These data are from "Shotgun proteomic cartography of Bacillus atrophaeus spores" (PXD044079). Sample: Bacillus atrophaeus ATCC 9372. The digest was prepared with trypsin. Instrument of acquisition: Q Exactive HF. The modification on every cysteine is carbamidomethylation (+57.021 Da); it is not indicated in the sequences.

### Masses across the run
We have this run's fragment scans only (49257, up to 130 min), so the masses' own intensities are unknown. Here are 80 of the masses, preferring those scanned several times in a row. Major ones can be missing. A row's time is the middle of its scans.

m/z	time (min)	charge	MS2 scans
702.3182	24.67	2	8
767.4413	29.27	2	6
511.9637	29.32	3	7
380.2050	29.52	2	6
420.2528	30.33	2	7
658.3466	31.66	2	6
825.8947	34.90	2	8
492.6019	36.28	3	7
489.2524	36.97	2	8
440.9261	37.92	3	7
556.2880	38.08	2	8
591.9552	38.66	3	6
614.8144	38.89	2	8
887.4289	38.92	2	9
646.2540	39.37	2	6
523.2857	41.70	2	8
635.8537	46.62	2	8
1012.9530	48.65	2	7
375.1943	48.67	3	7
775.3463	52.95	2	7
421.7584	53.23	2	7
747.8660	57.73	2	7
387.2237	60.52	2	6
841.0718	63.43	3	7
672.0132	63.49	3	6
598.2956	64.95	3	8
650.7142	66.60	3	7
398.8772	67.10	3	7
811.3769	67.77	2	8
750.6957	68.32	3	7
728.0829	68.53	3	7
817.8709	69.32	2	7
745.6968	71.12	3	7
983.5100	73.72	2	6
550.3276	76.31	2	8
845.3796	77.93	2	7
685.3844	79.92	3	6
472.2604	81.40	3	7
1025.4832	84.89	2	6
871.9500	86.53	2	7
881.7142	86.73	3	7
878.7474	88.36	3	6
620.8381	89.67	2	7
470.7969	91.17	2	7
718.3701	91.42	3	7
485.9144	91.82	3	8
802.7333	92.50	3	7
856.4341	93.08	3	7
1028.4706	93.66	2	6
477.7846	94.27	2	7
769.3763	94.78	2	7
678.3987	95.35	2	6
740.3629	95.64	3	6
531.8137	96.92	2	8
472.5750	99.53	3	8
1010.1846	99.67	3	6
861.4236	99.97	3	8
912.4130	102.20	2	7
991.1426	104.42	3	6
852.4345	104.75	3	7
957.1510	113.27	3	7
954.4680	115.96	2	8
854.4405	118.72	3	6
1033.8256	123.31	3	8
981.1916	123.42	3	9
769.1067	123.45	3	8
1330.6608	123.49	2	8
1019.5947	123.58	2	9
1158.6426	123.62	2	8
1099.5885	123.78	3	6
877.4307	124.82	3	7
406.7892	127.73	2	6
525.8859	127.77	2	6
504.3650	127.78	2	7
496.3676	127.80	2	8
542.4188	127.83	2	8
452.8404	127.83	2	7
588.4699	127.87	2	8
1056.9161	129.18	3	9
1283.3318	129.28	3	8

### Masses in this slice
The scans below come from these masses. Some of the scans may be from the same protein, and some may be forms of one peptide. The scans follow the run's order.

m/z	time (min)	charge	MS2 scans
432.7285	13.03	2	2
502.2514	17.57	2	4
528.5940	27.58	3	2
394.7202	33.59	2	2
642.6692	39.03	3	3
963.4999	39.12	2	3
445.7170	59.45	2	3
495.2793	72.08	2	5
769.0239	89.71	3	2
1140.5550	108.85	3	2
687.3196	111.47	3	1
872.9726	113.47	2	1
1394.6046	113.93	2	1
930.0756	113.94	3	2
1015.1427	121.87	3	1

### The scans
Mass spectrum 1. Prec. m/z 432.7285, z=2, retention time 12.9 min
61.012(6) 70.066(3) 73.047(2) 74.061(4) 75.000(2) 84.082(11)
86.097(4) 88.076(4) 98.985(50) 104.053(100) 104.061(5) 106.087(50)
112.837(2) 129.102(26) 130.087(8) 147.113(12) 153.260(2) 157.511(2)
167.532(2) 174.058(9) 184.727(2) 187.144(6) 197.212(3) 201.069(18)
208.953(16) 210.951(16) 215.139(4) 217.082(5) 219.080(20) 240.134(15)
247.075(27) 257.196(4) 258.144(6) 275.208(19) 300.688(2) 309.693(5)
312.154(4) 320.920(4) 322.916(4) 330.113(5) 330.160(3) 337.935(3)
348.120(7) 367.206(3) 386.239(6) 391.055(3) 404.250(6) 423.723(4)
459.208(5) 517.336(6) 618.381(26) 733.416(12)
Peaks accounted for:
147.113  y1 +K
275.208  y2 +K
404.250  y3 +E
517.336  y4 +I
618.381  y5 +T
309.693  y5²⁺
733.416  y6 +D
367.206  y6²⁺
247.075  b2 +MD
348.120  b3 +T
129.102  y1-H2O
130.087  y1-NH3
257.196  y2-H2O
386.239  y3-H2O
300.688  y5-H2O²⁺
330.113  b3-H2O
219.080  a2
423.723  p-H2O²⁺
187.144  int(TI-CO)
215.139  int(TI)
217.082  int(DT)
240.134  int(EK-H2O)
258.144  int(EK)
459.208  int(DTIE)
74.061  imm. T
84.082  imm. K-NH3
86.097  imm. L/I
104.053  imm. M
Sequence: MDTIEKK (prob. 0.99)
From: Transketolase (BATR1942_06975, A0ABM5LWU4)

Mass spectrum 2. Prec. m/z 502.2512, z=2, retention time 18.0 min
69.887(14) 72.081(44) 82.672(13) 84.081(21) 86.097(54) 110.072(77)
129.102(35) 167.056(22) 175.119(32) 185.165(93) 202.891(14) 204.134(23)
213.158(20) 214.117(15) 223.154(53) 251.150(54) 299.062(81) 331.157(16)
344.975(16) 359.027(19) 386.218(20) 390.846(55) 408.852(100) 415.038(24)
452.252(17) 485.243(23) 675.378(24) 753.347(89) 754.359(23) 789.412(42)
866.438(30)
Peaks accounted for:
175.119  y1 +R
753.347  y6
866.438  y7 +L
251.150  b2 +HL
223.154  a2
86.097  imm. L/I
110.072  imm. H
Sequence: HLAETYNR (prob. 0.90)
From: Transketolase (BATR1942_06975, A0ABM5LWU4)

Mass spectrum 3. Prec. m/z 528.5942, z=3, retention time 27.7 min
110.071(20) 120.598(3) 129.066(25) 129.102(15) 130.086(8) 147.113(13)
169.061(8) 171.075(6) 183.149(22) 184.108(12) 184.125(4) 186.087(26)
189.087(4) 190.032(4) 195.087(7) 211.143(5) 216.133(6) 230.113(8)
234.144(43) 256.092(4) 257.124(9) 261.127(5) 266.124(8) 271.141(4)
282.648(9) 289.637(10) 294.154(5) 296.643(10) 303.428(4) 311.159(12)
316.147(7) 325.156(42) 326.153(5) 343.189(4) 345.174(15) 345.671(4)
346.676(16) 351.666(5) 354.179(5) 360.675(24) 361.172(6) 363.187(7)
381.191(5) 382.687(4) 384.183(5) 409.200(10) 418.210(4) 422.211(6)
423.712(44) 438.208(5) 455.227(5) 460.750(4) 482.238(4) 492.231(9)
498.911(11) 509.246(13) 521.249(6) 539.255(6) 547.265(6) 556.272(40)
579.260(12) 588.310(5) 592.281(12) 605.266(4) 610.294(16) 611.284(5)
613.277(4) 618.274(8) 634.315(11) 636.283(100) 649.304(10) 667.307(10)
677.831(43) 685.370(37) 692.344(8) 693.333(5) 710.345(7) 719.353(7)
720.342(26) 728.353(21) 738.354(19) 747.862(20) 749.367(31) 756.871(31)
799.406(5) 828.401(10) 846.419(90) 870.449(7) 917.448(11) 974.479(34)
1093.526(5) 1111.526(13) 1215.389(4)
Peaks accounted for:
147.113  y1 +K
234.144  y2 +S
363.187  y3 +E
492.231  y4 +E
579.260  y5 +S
636.283  y6 +G
749.367  y7 +L
846.419  y8 +P
423.712  y8²⁺
917.448  y9 +A
974.479  y10 +G
1111.526  y11 +H
556.272  y11²⁺
634.315  y13²⁺ +GV
677.831  y14²⁺ +S
728.353  y15²⁺ +T
756.871  y16²⁺ +G
129.066  b2 +AG
230.113  b3 +T
610.294  b7
667.307  b8 +G
738.354  b9 +A
418.210  b10²⁺ +P
129.102  y1-H2O
130.086  y1-NH3
216.133  y2-H2O
345.174  y3-H2O
618.274  y6-H2O
828.401  y8-H2O
1093.526  y11-H2O
547.265  y11-H2O²⁺
719.353  y15-H2O²⁺
747.862  y16-H2O²⁺
455.227  b6-H2O
592.281  b7-H2O
296.643  b7-H2O²⁺
649.304  b8-H2O
325.156  b8-H2O²⁺
720.342  b9-H2O
360.675  b9-H2O²⁺
409.200  b10-H2O²⁺
171.075  int(TS-H2O)
183.149  int(PL-CO)
189.087  int(TS)
195.087  int(HG)
211.143  int(PL)
266.124  int(HGA)
294.154  int(GVH)
381.191  int(SGVH)
613.277  int(PLGSEE)
110.071  imm. H
Sequence: AGTSGVHGAPLGSEESK (prob. 0.99)
From: Transketolase (BATR1942_06975, A0ABM5LWU4)
Likely co-fragmented peptide: GQANPPMVNK/2 at m/z 528.27, with b2 186.087, b3 257.124, y6 685.370, y7 799.406, y8 870.449

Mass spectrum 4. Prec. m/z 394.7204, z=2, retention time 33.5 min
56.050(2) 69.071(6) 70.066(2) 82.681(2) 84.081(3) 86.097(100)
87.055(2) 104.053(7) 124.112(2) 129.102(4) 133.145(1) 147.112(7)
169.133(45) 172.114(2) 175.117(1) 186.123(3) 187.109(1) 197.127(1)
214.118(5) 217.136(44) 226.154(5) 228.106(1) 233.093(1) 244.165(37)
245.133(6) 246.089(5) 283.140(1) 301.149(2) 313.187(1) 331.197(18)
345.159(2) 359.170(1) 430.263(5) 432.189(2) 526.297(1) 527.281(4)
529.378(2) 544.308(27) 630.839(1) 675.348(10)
Peaks accounted for:
147.112  y1 +K
244.165  y2 +P
331.197  y3 +S
430.263  y4 +V
544.308  y5 +N
675.348  y6 +M
245.133  b2 +IM
359.170  b3 +N
129.102  y1-H2O
226.154  y2-H2O
313.187  y3-H2O
526.297  y5-H2O
527.281  y5-NH3
217.136  a2
186.123  int(NV-CO)
187.109  int(VS)
214.118  int(NV)
246.089  int(MN)
283.140  int(NVS-H2O)
301.149  int(NVS)
345.159  int(MNV)
432.189  int(MNVS)
70.066  imm. P
84.081  imm. K-NH3
86.097  imm. L/I
87.055  imm. N
104.053  imm. M
Sequence: IMNVSPK (prob. 0.99)
From: Transketolase (BATR1942_06975, A0ABM5LWU4)

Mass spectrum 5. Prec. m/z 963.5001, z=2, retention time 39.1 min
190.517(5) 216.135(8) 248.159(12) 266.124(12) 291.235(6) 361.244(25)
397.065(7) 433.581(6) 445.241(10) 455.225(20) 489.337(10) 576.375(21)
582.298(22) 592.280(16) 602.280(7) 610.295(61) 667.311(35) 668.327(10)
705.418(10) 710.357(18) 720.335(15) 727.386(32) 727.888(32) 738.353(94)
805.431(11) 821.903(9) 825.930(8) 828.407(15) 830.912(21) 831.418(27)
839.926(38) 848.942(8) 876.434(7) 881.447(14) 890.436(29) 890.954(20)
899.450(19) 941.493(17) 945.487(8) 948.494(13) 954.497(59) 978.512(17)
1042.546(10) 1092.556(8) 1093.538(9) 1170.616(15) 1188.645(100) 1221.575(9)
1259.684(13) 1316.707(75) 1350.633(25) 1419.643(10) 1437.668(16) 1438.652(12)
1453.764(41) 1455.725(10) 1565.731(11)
Compared with scan 3, the neutral mass is about 342.22 Da heavier. Recurring here: scan 3's b7, b8 and b9. Shifted by that mass: that scan's y1 to 489.337 (y4 here), y2 to 576.375 (y5 here), y3 to 705.418 (y6 here), y6 to 978.512 (y9 here), y8 to 1188.645 (y11 here).
Peaks accounted for:
248.159  y2 +TK
361.244  y3 +L
489.337  y4 +K
576.375  y5 +S
705.418  y6 +E
978.512  y9 +GSE
1188.645  y11 +PL
1259.684  y12 +A
1316.707  y13 +G
1453.764  y14 +H
727.386  y14²⁺
805.431  y16²⁺ +GV
848.942  y17²⁺ +S
610.295  b7
667.311  b8 +G
738.353  b9 +A
948.494  b11 +PL
1092.556  b13 +GS
1221.575  b14 +E
1350.633  b15 +E
1437.668  b16 +S
1565.731  b17 +K
839.926  b18²⁺ +L
890.436  b19²⁺ +T
1170.616  y11-H2O
890.954  y18-NH3²⁺
455.225  b6-H2O
592.280  b7-H2O
720.335  b9-H2O
602.280  b14-H2O²⁺
1419.643  b16-H2O
830.912  b18-H2O²⁺
831.418  b18-NH3²⁺
881.447  b19-H2O²⁺
582.298  a7
710.357  a9
954.497  p-H2O²⁺
216.135  int(SK)
266.124  int(HGA)
727.888  y14²⁺ 13C
Sequence: AGTSGVHGAPLGSEESKLTK (prob. 0.99)
From: Transketolase (BATR1942_06975, A0ABM5LWU4)

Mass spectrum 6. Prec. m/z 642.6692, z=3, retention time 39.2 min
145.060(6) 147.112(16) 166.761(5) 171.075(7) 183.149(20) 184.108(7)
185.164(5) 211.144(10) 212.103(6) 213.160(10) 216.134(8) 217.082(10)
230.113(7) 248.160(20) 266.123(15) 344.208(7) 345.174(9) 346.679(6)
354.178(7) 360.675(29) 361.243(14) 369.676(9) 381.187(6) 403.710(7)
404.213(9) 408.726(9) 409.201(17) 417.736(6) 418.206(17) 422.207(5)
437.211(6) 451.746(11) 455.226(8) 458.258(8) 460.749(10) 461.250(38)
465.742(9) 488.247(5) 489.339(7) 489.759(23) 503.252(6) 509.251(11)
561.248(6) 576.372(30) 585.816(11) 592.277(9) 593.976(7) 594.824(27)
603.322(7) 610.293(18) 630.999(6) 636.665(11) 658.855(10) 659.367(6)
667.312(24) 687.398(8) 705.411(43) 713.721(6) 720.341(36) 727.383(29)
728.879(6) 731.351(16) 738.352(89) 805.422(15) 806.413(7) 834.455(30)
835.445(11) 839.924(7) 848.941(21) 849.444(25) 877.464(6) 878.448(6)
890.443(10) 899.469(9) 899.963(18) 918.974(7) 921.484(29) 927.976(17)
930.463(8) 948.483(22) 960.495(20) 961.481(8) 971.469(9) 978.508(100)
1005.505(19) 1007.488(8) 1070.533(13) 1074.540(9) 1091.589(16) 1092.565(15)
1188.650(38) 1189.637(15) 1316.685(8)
Same neutral mass as scan 5, in a different charge state and at about the same time. Recurring here: that scan's y5, y6, y9, y11, y13, y14²⁺, y16²⁺ and y17²⁺.
Peaks accounted for:
147.112  y1 +K
248.160  y2 +T
361.243  y3 +L
489.339  y4 +K
576.372  y5 +S
705.411  y6 +E
834.455  y7 +E
417.736  y7²⁺
921.484  y8 +S
461.250  y8²⁺
978.508  y9 +G
489.759  y9²⁺
1091.589  y10 +L
1188.650  y11 +P
594.824  y11²⁺
1316.685  y13 +GA
658.855  y13²⁺
727.383  y14²⁺ +H
805.422  y16²⁺ +GV
848.941  y17²⁺ +S
899.469  y18²⁺ +T
927.976  y19²⁺ +G
230.113  b3 +AGT
610.293  b7
667.312  b8 +G
738.352  b9 +A
369.676  b9²⁺
418.206  b10²⁺ +P
948.483  b11 +L
1005.505  b12 +G
503.252  b12²⁺
839.924  b18²⁺
890.443  b19²⁺ +T
687.398  y6-H2O
344.208  y6-H2O²⁺
408.726  y7-H2O²⁺
960.495  y9-H2O
961.481  y9-NH3
585.816  y11-H2O²⁺
918.974  y19-H2O²⁺
212.103  b3-H2O
455.226  b6-H2O
592.277  b7-H2O
720.341  b9-H2O
360.675  b9-H2O²⁺
409.201  b10-H2O²⁺
930.463  b11-H2O
465.742  b11-H2O²⁺
1074.540  b13-H2O
636.665  p-H2O³⁺
145.060  int(SG)
183.149  int(PL-CO)
211.144  int(PL)
216.134  int(SK)
217.082  int(SE)
266.123  int(HGA)
345.174  int(ESK)
381.187  int(SGVH)
458.258  int(ESKL)
849.444  y17²⁺ 13C
899.963  y18²⁺ 13C
Sequence: AGTSGVHGAPLGSEESKLTK (prob. 0.99)
From: Transketolase (BATR1942_06975, A0ABM5LWU4)

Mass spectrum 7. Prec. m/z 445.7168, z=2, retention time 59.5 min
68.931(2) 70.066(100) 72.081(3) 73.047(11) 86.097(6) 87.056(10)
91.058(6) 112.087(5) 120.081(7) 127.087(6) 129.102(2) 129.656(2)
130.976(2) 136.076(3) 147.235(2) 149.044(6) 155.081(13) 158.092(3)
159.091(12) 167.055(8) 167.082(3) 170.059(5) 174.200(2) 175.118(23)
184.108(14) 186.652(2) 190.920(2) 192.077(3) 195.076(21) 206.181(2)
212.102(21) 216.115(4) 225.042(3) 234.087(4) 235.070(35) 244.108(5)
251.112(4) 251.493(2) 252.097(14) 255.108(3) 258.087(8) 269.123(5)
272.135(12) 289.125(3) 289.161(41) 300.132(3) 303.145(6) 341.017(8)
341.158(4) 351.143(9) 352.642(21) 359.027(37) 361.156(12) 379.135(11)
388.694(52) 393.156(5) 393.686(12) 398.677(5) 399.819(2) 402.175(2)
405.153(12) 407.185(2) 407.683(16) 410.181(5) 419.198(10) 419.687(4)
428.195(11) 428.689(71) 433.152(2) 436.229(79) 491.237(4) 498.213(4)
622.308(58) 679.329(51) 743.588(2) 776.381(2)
Peaks accounted for:
175.118  y1 +R
289.161  y2 +N
436.229  y3 +F
622.308  y4 +W
679.329  y5 +G
776.381  y6 +P
388.694  y6²⁺
212.102  b2 +NP
269.123  b3 +G
158.092  y1-NH3
272.135  y2-NH3
419.198  y3-NH3
303.145  y4-NH3²⁺
195.076  b2-NH3
251.112  b3-H2O
252.097  b3-NH3
87.056  a1
184.108  a2
127.087  int(PG-CO)
155.081  int(PG)
244.108  int(GW)
341.158  int(PGW)
70.066  imm. P
112.087  imm. R-NH3
120.081  imm. F
159.091  imm. W
Sequence: NPGWFNR (prob. 0.99)
From: Transketolase (BATR1942_06975, A0ABM5LWU4)

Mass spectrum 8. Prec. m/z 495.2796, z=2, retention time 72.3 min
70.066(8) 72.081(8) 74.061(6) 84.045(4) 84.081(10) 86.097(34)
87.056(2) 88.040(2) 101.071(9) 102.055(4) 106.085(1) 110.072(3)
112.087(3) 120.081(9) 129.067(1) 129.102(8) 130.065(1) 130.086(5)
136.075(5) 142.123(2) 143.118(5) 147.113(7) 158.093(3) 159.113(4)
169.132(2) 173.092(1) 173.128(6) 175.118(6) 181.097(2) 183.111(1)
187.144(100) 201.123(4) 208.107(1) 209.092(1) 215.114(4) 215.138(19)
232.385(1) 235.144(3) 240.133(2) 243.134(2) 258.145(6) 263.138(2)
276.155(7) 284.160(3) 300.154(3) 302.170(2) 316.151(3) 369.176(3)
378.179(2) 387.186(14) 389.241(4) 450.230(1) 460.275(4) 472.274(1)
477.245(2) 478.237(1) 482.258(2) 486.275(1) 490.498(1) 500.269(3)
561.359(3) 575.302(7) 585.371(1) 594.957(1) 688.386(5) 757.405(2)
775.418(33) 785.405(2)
Peaks accounted for:
147.113  y1 +K
276.155  y2 +E
389.241  y3 +I
460.275  y4 +A
575.302  y5 +D
688.386  y6 +I
775.418  y7 +S
215.138  b2 +TL
302.170  b3 +S
129.102  y1-H2O
130.086  y1-NH3
258.145  y2-H2O
757.405  y7-H2O
284.160  b3-H2O
74.061  a1
187.144  a2
486.275  p-H2O²⁺
173.128  int(LS-CO)
183.111  int(LS-H2O)
201.123  int(LS)
243.134  int(IE)
300.154  int(IDA)
316.151  int(SID)
387.186  int(SIDA)
84.045  imm. E-H2O
84.081  imm. K-NH3
86.097  imm. L/I
88.040  imm. D
102.055  imm. E
Sequence: TLSIDAIEK (prob. 0.99)
From: Transketolase (BATR1942_06975, A0ABM5LWU4)

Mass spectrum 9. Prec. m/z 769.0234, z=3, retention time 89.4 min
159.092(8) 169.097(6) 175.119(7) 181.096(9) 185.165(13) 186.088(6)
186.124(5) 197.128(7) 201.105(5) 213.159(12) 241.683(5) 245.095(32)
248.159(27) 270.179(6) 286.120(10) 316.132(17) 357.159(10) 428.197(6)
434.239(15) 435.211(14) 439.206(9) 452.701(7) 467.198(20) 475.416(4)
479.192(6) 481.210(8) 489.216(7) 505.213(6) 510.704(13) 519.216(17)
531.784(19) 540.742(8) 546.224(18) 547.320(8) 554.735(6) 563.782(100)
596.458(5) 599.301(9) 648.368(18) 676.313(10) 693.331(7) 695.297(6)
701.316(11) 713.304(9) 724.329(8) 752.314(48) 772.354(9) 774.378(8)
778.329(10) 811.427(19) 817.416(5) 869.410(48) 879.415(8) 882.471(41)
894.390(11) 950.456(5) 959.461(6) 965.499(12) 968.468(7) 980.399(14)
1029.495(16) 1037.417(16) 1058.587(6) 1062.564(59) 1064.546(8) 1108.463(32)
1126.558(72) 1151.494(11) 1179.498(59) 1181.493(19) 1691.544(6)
Peaks accounted for:
248.159  y2 +TK
434.239  y3 +W
547.320  y4 +L
648.368  y5 +T
811.427  y6 +Y
882.471  y7 +A
1029.495  y8 +M(ox)
1126.558  y9 +P
563.782  y9²⁺
599.301  y10²⁺ +A
186.088  b2 +AN
467.198  b5 +SGH
752.314  b8 +PGM
980.399  b10 +PM
1037.417  b11 +G
519.216  b11²⁺
1108.463  b12 +A
554.735  b12²⁺
1179.498  b13 +A
965.499  y8-CH4SO
1062.564  y9-CH4SO
531.784  y9-CH4SO²⁺
510.704  b11-NH3²⁺
546.224  b12-NH3²⁺
439.206  a5
169.097  int(AP)
245.095  int(PM(ox))
286.120  int(PGM)
316.132  int(APM(ox))
357.159  int(PMGA)
428.197  int(PMGAA)
479.192  int(PM(ox)AY)
159.092  imm. W
Sequence: ANSGHPGMPMGAAPM(ox)AYTLWTK (prob. 0.99)
From: Transketolase (BATR1942_06975, A0ABM5LWU4)

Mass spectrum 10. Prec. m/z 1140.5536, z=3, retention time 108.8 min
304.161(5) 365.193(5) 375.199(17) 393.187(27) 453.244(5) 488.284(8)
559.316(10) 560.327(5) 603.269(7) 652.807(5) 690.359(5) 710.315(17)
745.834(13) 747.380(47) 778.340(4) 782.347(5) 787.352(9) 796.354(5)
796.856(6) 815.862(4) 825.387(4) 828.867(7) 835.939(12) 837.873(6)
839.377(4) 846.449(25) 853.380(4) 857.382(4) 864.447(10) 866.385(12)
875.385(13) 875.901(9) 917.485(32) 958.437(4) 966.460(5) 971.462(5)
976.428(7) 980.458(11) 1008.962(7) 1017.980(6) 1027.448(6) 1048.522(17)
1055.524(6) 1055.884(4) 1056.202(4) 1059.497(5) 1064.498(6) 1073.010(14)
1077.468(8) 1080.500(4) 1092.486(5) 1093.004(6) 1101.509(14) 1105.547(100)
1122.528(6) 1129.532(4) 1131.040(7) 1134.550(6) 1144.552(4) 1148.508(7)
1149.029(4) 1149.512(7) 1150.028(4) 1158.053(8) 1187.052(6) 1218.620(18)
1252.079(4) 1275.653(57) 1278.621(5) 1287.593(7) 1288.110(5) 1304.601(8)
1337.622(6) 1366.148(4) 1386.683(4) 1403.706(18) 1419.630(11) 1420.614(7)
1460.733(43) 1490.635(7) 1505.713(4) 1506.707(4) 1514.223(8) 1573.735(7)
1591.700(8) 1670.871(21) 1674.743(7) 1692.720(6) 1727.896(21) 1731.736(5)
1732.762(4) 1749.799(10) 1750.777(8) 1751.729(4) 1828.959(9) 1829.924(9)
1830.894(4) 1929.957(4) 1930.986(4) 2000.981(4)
Peaks accounted for:
304.161  y2 +ER
375.199  y3 +A
488.284  y4 +I
559.316  y5 +A
690.359  y6 +M
747.380  y7 +G
846.449  y8 +V
917.485  y9 +A
1048.522  y10 +M
1105.547  y11 +G
1218.620  y12 +I
1275.653  y13 +G
1403.706  y14 +Q
1460.733  y15 +G
1670.871  y17 +PL
835.939  y17²⁺
1727.896  y18 +G
864.447  y18²⁺
1828.959  y19 +T
1929.957  y20 +T
1514.223  y31²⁺
393.187  b4
782.347  b7 +PEY
839.377  b8 +G
976.428  b9 +H
1077.468  b10 +T
1148.508  b11 +A
603.269  b12²⁺ +G
1304.601  b13 +V
652.807  b13²⁺
1419.630  b14 +D
710.315  b14²⁺
745.834  b15²⁺ +A
1591.700  b16 +T
796.354  b16²⁺
1749.799  b18 +TG
875.385  b18²⁺
980.458  b20²⁺ +PL
1008.962  b21²⁺ +G
1073.010  b22²⁺ +Q
1101.509  b23²⁺ +G
1158.053  b24²⁺ +I
1252.079  b26²⁺ +GM
1287.593  b27²⁺ +A
365.193  y7-H2O²⁺
1386.683  y14-NH3
1505.713  y31-NH3²⁺
1573.735  y32-H2O²⁺
787.352  b16-H2O²⁺
1674.743  b17-H2O
837.873  b17-H2O²⁺
866.385  b18-H2O²⁺
971.462  b20-H2O²⁺
1064.498  b22-NH3²⁺
1093.004  b23-NH3²⁺
1149.029  b24-H2O²⁺
1278.621  b27-H2O²⁺
1134.550  p-H2O³⁺
453.244  int(PLGQG)
796.856  b16²⁺ 13C
1149.512  b11 13C
Sequence: TPGHPEYGHTAGVDATTGPLGQGIGMAVGMAIAER (prob. 0.99)
From: Transketolase (BATR1942_06975, A0ABM5LWU4)

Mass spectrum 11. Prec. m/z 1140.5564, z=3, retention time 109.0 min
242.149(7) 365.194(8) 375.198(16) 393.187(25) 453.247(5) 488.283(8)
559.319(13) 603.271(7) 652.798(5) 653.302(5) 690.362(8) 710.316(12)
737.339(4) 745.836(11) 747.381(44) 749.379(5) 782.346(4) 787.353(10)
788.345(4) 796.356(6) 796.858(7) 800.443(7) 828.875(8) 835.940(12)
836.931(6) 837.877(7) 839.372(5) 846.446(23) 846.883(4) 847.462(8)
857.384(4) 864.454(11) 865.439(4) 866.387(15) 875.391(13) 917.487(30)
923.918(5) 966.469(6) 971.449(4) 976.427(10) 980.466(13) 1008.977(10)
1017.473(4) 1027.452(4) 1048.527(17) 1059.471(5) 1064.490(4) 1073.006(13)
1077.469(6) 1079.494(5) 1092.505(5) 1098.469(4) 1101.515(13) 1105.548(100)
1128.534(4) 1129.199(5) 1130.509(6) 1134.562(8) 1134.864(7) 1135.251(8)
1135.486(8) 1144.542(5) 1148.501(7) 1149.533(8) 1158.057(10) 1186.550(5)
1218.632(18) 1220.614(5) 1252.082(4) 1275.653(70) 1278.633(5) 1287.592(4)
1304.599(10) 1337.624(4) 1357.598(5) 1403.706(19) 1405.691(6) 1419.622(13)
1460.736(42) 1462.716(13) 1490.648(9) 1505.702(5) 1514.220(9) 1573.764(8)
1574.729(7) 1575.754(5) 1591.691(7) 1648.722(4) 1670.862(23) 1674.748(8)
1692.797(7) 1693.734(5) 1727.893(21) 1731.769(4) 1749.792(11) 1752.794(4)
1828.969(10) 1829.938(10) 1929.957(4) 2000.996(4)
Same precursor as scan 10 and at about the same time. The peaks in common include that scan's y15, y17, y17²⁺, y18, y18²⁺, y19, y20 and y31²⁺.
Peaks accounted for:
375.198  y3 +AER
488.283  y4 +I
559.319  y5 +A
690.362  y6 +M
747.381  y7 +G
846.446  y8 +V
917.487  y9 +A
1048.527  y10 +M
1105.548  y11 +G
1218.632  y12 +I
1275.653  y13 +G
1403.706  y14 +Q
1460.736  y15 +G
1670.862  y17 +PL
835.940  y17²⁺
1727.893  y18 +G
864.454  y18²⁺
1828.969  y19 +T
1929.957  y20 +T
2000.996  y21 +A
1514.220  y31²⁺
393.187  b4
782.346  b7 +PEY
839.372  b8 +G
976.427  b9 +H
1077.469  b10 +T
1148.501  b11 +A
603.271  b12²⁺ +G
1304.599  b13 +V
652.798  b13²⁺
1419.622  b14 +D
710.316  b14²⁺
1490.648  b15 +A
745.836  b15²⁺
1591.691  b16 +T
796.356  b16²⁺
846.883  b17²⁺ +T
1749.792  b18 +G
875.391  b18²⁺
923.918  b19²⁺ +P
980.466  b20²⁺ +L
1008.977  b21²⁺ +G
1073.006  b22²⁺ +Q
1101.515  b23²⁺ +G
1158.057  b24²⁺ +I
1186.550  b25²⁺ +G
1252.082  b26²⁺ +M
1287.592  b27²⁺ +A
365.194  y7-H2O²⁺
1505.702  y31-NH3²⁺
1573.764  y32-H2O²⁺
1059.471  b10-H2O
1130.509  b11-H2O
787.353  b16-H2O²⁺
1674.748  b17-H2O
837.877  b17-H2O²⁺
1731.769  b18-H2O
866.387  b18-H2O²⁺
971.449  b20-H2O²⁺
1064.490  b22-NH3²⁺
1092.505  b23-H2O²⁺
1149.533  b24-NH3²⁺
1134.562  p-H2O³⁺
1134.864  p-NH3³⁺
453.247  int(PLGQG)
653.302  b13²⁺ 13C
796.858  b16²⁺ 13C
Sequence: TPGHPEYGHTAGVDATTGPLGQGIGMAVGMAIAER (prob. 0.99)
From: Transketolase (BATR1942_06975, A0ABM5LWU4)

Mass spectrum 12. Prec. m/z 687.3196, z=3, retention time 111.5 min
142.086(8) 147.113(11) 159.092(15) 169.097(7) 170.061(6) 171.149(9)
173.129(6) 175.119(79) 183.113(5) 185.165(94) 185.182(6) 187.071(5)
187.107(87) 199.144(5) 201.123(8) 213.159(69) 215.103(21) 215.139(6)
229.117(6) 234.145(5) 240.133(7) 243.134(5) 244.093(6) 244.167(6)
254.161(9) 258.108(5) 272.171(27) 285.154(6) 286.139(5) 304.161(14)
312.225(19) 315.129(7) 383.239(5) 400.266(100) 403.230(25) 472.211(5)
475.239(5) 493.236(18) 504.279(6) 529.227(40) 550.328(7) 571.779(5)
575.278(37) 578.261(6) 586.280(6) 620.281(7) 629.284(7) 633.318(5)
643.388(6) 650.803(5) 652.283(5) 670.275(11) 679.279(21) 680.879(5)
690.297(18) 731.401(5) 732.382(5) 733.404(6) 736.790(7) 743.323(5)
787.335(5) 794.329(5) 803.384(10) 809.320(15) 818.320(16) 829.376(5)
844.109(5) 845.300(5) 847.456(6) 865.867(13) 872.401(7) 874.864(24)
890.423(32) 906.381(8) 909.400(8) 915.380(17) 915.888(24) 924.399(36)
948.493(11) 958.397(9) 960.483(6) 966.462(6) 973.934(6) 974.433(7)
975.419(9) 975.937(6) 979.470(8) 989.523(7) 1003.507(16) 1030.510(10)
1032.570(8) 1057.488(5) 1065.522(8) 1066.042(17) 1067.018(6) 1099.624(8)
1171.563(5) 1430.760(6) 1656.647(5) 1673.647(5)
Peaks accounted for:
175.119  y1 +R
403.230  y3 +LD
575.278  y5 +GD
690.297  y6 +D
803.384  y7 +L
890.423  y8 +S
1003.507  y9 +I
679.279  y12²⁺ +SND(ca)
736.790  y13²⁺ +D
818.320  y14²⁺ +Y
874.864  y15²⁺ +L
924.399  y16²⁺ +V
973.934  y17²⁺ +V
213.159  b2 +LV
312.225  b3 +V
872.401  y8-H2O
670.275  y12-H2O²⁺
809.320  y14-H2O²⁺
865.867  y15-H2O²⁺
915.380  y16-H2O²⁺
915.888  y16-NH3²⁺
185.165  a2
171.149  int(VV-CO)
173.129  int(IS-CO)
183.113  int(IS-H2O)
199.144  int(VV)
201.123  int(IS)
229.117  int(LD)
286.139  int(LDG)
974.433  y17²⁺ 13C
Sequence: LVVLYDSNDISLDGDLDR with a calcium ion in place of two protons (+37.947 Da); the site is not settled (prob. 0.90)
From: Transketolase (BATR1942_06975, A0ABM5LWU4)

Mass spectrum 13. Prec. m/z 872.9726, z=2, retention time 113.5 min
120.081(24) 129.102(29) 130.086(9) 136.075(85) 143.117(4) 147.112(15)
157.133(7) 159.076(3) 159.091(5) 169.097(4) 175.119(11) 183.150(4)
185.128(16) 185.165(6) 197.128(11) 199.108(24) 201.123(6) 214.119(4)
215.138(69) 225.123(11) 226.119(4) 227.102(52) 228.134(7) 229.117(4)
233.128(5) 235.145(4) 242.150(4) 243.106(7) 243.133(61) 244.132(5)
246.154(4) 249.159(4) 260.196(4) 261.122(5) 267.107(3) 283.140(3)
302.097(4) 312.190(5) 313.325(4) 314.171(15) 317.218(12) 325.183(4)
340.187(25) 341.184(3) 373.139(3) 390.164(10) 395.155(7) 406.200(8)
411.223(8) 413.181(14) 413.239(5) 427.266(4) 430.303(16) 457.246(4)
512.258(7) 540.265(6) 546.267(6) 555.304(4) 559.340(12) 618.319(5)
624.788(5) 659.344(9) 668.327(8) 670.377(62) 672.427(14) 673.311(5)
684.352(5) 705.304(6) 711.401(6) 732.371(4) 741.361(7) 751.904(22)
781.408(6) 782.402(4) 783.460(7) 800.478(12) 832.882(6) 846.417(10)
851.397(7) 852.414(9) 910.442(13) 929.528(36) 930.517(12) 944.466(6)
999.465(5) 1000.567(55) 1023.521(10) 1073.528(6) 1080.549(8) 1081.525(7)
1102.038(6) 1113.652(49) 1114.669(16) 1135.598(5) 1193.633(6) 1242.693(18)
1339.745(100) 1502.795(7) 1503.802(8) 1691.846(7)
Peaks accounted for:
147.112  y1 +K
260.196  y2 +I
317.218  y3 +G
430.303  y4 +L
559.340  y5 +E
672.427  y6 +L
800.478  y7 +Q
929.528  y8 +E
1000.567  y9 +A
1113.652  y10 +L
1242.693  y11 +E
1339.745  y12 +P
670.377  y12²⁺
1502.795  y13 +Y
751.904  y13²⁺
243.133  b2 +EI
406.200  b3 +Y
129.102  y1-H2O
130.086  y1-NH3
783.460  y7-NH3
225.123  b2-H2O
215.138  a2
157.133  int(LA-CO)
185.128  int(LA)
199.108  int(PE-CO)
227.102  int(PE)
233.128  int(YP-CO)
242.150  int(QL)
261.122  int(YP)
314.171  int(ELA)
340.187  int(PEL)
390.164  int(YPE)
411.223  int(PELA)
413.239  int(LELG)
540.265  int(PELAE)
668.327  int(PELAEQ)
136.075  imm. Y
1503.802  y13 13C
Sequence: EIYPELAEQLELGIK (prob. 0.99)
From: Transketolase (BATR1942_06975, A0ABM5LWU4)

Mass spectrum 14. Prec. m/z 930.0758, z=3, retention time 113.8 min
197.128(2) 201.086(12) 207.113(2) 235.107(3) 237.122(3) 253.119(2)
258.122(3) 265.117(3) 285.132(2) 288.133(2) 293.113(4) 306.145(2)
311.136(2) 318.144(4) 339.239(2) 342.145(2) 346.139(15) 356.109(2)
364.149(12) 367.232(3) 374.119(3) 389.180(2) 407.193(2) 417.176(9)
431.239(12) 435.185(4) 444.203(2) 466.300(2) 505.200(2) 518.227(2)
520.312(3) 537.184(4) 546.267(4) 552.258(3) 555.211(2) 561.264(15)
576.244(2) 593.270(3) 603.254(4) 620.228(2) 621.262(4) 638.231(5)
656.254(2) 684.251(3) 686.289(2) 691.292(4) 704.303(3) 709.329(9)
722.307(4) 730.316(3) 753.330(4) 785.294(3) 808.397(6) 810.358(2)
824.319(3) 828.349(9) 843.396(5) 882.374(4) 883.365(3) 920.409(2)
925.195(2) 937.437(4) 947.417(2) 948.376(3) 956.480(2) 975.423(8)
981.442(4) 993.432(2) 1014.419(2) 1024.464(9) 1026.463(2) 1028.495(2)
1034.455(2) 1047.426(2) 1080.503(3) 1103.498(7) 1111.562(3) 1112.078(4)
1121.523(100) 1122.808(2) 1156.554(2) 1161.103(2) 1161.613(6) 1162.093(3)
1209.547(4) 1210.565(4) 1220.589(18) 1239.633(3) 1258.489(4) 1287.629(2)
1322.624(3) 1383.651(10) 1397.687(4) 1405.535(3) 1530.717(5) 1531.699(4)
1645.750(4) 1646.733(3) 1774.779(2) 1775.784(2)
Peaks accounted for:
431.239  y3 +HFK
546.267  y4 +D
709.329  y5 +Y
808.397  y6 +V
937.437  y7 +E
1024.464  y8 +S
1121.523  y9 +P
561.264  y9²⁺
1220.589  y10 +V
1383.651  y11 +Y
1530.717  y12 +F
1645.750  y13 +D
1774.779  y14 +E
201.086  b2 +EA
364.149  b3 +Y
435.185  b4 +A
621.262  b5 +W
722.307  b6 +T
1014.419  b8 +YE
1258.489  b10 +ED
1405.535  b11 +F
920.409  y7-NH3
1103.498  y9-H2O
552.258  y9-H2O²⁺
346.139  b3-H2O
417.176  b4-H2O
603.254  b5-H2O
704.303  b6-H2O
407.193  a4
593.270  a5
197.128  int(VP)
207.113  int(AY-CO)
235.107  int(AY)
237.122  int(TY-CO)
258.122  int(AW)
265.117  int(TY)
285.132  int(HF)
288.133  int(WT)
293.113  int(YE)
306.145  int(AYA)
311.136  int(FY)
356.109  int(EED-H2O)
374.119  int(EED)
537.184  int(YEED)
691.292  int(PSEVYD)
1775.784  y14 13C
Sequence: EAYAWTYEEDFYVPSEVYDHFK (prob. 0.99)
From: Transketolase (BATR1942_06975, A0ABM5LWU4)

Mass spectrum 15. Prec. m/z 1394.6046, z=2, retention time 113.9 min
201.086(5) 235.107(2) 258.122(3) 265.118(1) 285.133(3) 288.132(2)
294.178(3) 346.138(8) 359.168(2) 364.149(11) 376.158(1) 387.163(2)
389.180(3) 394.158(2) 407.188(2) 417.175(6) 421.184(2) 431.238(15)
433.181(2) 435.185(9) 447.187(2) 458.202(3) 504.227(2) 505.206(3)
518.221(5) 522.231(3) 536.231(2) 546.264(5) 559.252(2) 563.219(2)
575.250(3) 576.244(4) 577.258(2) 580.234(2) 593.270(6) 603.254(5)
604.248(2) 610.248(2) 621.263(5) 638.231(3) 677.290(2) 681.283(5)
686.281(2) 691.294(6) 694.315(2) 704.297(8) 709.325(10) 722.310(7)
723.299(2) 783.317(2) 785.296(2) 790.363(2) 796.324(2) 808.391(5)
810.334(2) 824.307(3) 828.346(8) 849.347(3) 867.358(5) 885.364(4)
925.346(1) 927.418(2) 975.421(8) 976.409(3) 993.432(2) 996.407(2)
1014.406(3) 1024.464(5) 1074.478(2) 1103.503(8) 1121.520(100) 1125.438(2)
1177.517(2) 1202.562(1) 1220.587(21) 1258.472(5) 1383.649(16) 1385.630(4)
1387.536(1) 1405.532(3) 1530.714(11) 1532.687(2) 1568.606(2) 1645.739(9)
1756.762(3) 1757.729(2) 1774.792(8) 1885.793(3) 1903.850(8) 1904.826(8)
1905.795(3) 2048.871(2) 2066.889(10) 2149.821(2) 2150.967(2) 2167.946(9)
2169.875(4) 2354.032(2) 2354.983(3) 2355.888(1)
Same neutral mass as scan 14, at another charge and at about the same time. Recurring here: scan 14's y6, y8, y9, y10, y11, y12, y13 and y14.
Peaks accounted for:
294.178  y2 +FK
431.238  y3 +H
546.264  y4 +D
709.325  y5 +Y
808.391  y6 +V
1024.464  y8 +SE
1121.520  y9 +P
1220.587  y10 +V
1383.649  y11 +Y
1530.714  y12 +F
1645.739  y13 +D
1774.792  y14 +E
1903.850  y15 +E
2066.889  y16 +Y
2167.946  y17 +T
2354.032  y18 +W
1177.517  y18²⁺
201.086  b2 +EA
364.149  b3 +Y
435.185  b4 +A
621.263  b5 +W
722.310  b6 +T
885.364  b7 +Y
1014.406  b8 +E
1258.472  b10 +ED
1405.532  b11 +F
1568.606  b12 +Y
1103.503  y9-H2O
1202.562  y10-H2O
1756.762  y14-H2O
1885.793  y15-H2O
2048.871  y16-H2O
346.138  b3-H2O
417.175  b4-H2O
603.254  b5-H2O
704.297  b6-H2O
867.358  b7-H2O
996.407  b8-H2O
1125.438  b9-H2O
1387.536  b11-H2O
407.188  a4
593.270  a5
694.315  a6
235.107  int(AY)
258.122  int(AW)
265.118  int(TY)
285.133  int(HF)
288.132  int(WT)
359.168  int(AWT)
394.158  int(TYE)
421.184  int(YAW)
522.231  int(YAWT)
563.219  int(YDHF)
580.234  int(WTYE)
691.294  int(PSEVYD)
Sequence: EAYAWTYEEDFYVPSEVYDHFK (prob. 0.99)
From: Transketolase (BATR1942_06975, A0ABM5LWU4)

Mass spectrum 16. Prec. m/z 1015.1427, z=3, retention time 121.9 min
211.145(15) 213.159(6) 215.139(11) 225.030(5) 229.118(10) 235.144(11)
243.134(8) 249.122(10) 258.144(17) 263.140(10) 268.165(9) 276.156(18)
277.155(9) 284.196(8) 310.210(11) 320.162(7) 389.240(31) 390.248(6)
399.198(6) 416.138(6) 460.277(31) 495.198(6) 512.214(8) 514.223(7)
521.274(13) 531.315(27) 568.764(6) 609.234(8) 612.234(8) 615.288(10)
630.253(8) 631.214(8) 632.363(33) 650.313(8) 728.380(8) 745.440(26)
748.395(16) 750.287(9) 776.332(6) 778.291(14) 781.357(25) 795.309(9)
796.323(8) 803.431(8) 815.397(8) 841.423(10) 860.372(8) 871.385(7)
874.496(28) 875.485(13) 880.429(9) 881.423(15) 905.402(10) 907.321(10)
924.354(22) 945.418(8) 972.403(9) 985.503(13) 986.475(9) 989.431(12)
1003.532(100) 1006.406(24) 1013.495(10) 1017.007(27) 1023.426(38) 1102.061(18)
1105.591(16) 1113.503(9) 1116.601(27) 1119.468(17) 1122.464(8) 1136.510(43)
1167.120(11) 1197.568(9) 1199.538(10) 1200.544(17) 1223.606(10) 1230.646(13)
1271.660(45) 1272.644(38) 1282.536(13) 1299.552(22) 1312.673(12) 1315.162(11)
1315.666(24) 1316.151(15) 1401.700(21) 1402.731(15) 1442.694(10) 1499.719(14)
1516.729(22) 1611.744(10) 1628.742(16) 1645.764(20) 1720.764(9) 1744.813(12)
Peaks accounted for:
276.156  y2 +EK
389.240  y3 +L
460.277  y4 +A
531.315  y5 +A
632.363  y6 +T
745.440  y7 +L
874.496  y8 +E
1003.532  y9 +E
1116.601  y10 +I
1230.646  y11 +N
1401.700  y13 +GN
1516.729  y14 +D
1645.764  y15 +E
495.198  b4
609.234  b5 +N
795.309  b6 +W
924.354  b7 +E
1023.426  b8 +V
1136.510  b9 +L
1299.552  b10 +Y
258.144  y2-H2O
985.503  y9-H2O
1499.719  y14-NH3
1628.742  y15-NH3
778.291  b6-NH3
907.321  b7-NH3
1006.406  b8-NH3
1119.468  b9-NH3
1282.536  b10-NH3
249.122  a2
320.162  a3
213.159  int(VL)
215.139  int(LT)
229.118  int(EV)
235.144  int(YV-CO)
243.134  int(IE)
263.140  int(YV)
277.155  int(LY)
399.198  int(GNNI)
Sequence: FEAM(ox)NWEVLYVEDGNNIEELTAALEK (prob. 0.99)
From: Transketolase (BATR1942_06975, A0ABM5LWU4)

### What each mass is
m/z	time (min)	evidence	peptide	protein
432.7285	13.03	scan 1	MDTIEKK	Transketolase (A0ABM5LWU4)
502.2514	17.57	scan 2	HLAETYNR	Transketolase (A0ABM5LWU4)
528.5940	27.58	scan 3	AGTSGVHGAPLGSEESK	Transketolase (A0ABM5LWU4)
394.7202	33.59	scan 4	IMNVSPK	Transketolase (A0ABM5LWU4)
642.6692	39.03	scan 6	AGTSGVHGAPLGSEESKLTK	Transketolase (A0ABM5LWU4)
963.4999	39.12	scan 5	AGTSGVHGAPLGSEESKLTK	Transketolase (A0ABM5LWU4)
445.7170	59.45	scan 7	NPGWFNR	Transketolase (A0ABM5LWU4)
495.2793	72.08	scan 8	TLSIDAIEK	Transketolase (A0ABM5LWU4)
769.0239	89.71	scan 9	ANSGHPGMPMGAAPM(ox)AYTLWTK	Transketolase (A0ABM5LWU4)
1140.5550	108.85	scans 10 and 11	TPGHPEYGHTAGVDATTGPLGQGIGMAVGMAIAER	Transketolase (A0ABM5LWU4)
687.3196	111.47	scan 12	LVVLYDSNDISLDGDLDR with a calcium ion in place of two protons (+37.947 Da) (unlocalised)	Transketolase (A0ABM5LWU4)
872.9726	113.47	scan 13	EIYPELAEQLELGIK	Transketolase (A0ABM5LWU4)
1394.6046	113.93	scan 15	EAYAWTYEEDFYVPSEVYDHFK	Transketolase (A0ABM5LWU4)
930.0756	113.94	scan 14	EAYAWTYEEDFYVPSEVYDHFK	Transketolase (A0ABM5LWU4)
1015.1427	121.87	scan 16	FEAM(ox)NWEVLYVEDGNNIEELTAALEK	Transketolase (A0ABM5LWU4)

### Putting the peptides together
- Scans 1, 2, 3, 4, 5, 6, 7, 8, 9, 10, 11, 12, 13, 14, 15 and 16: 13 peptides of Transketolase (BATR1942_06975, A0ABM5LWU4). These scans cover residues 1-7, 14-58, 98-140, 179-196, 206-231, 256-297 and 320-334 of its 667 residues.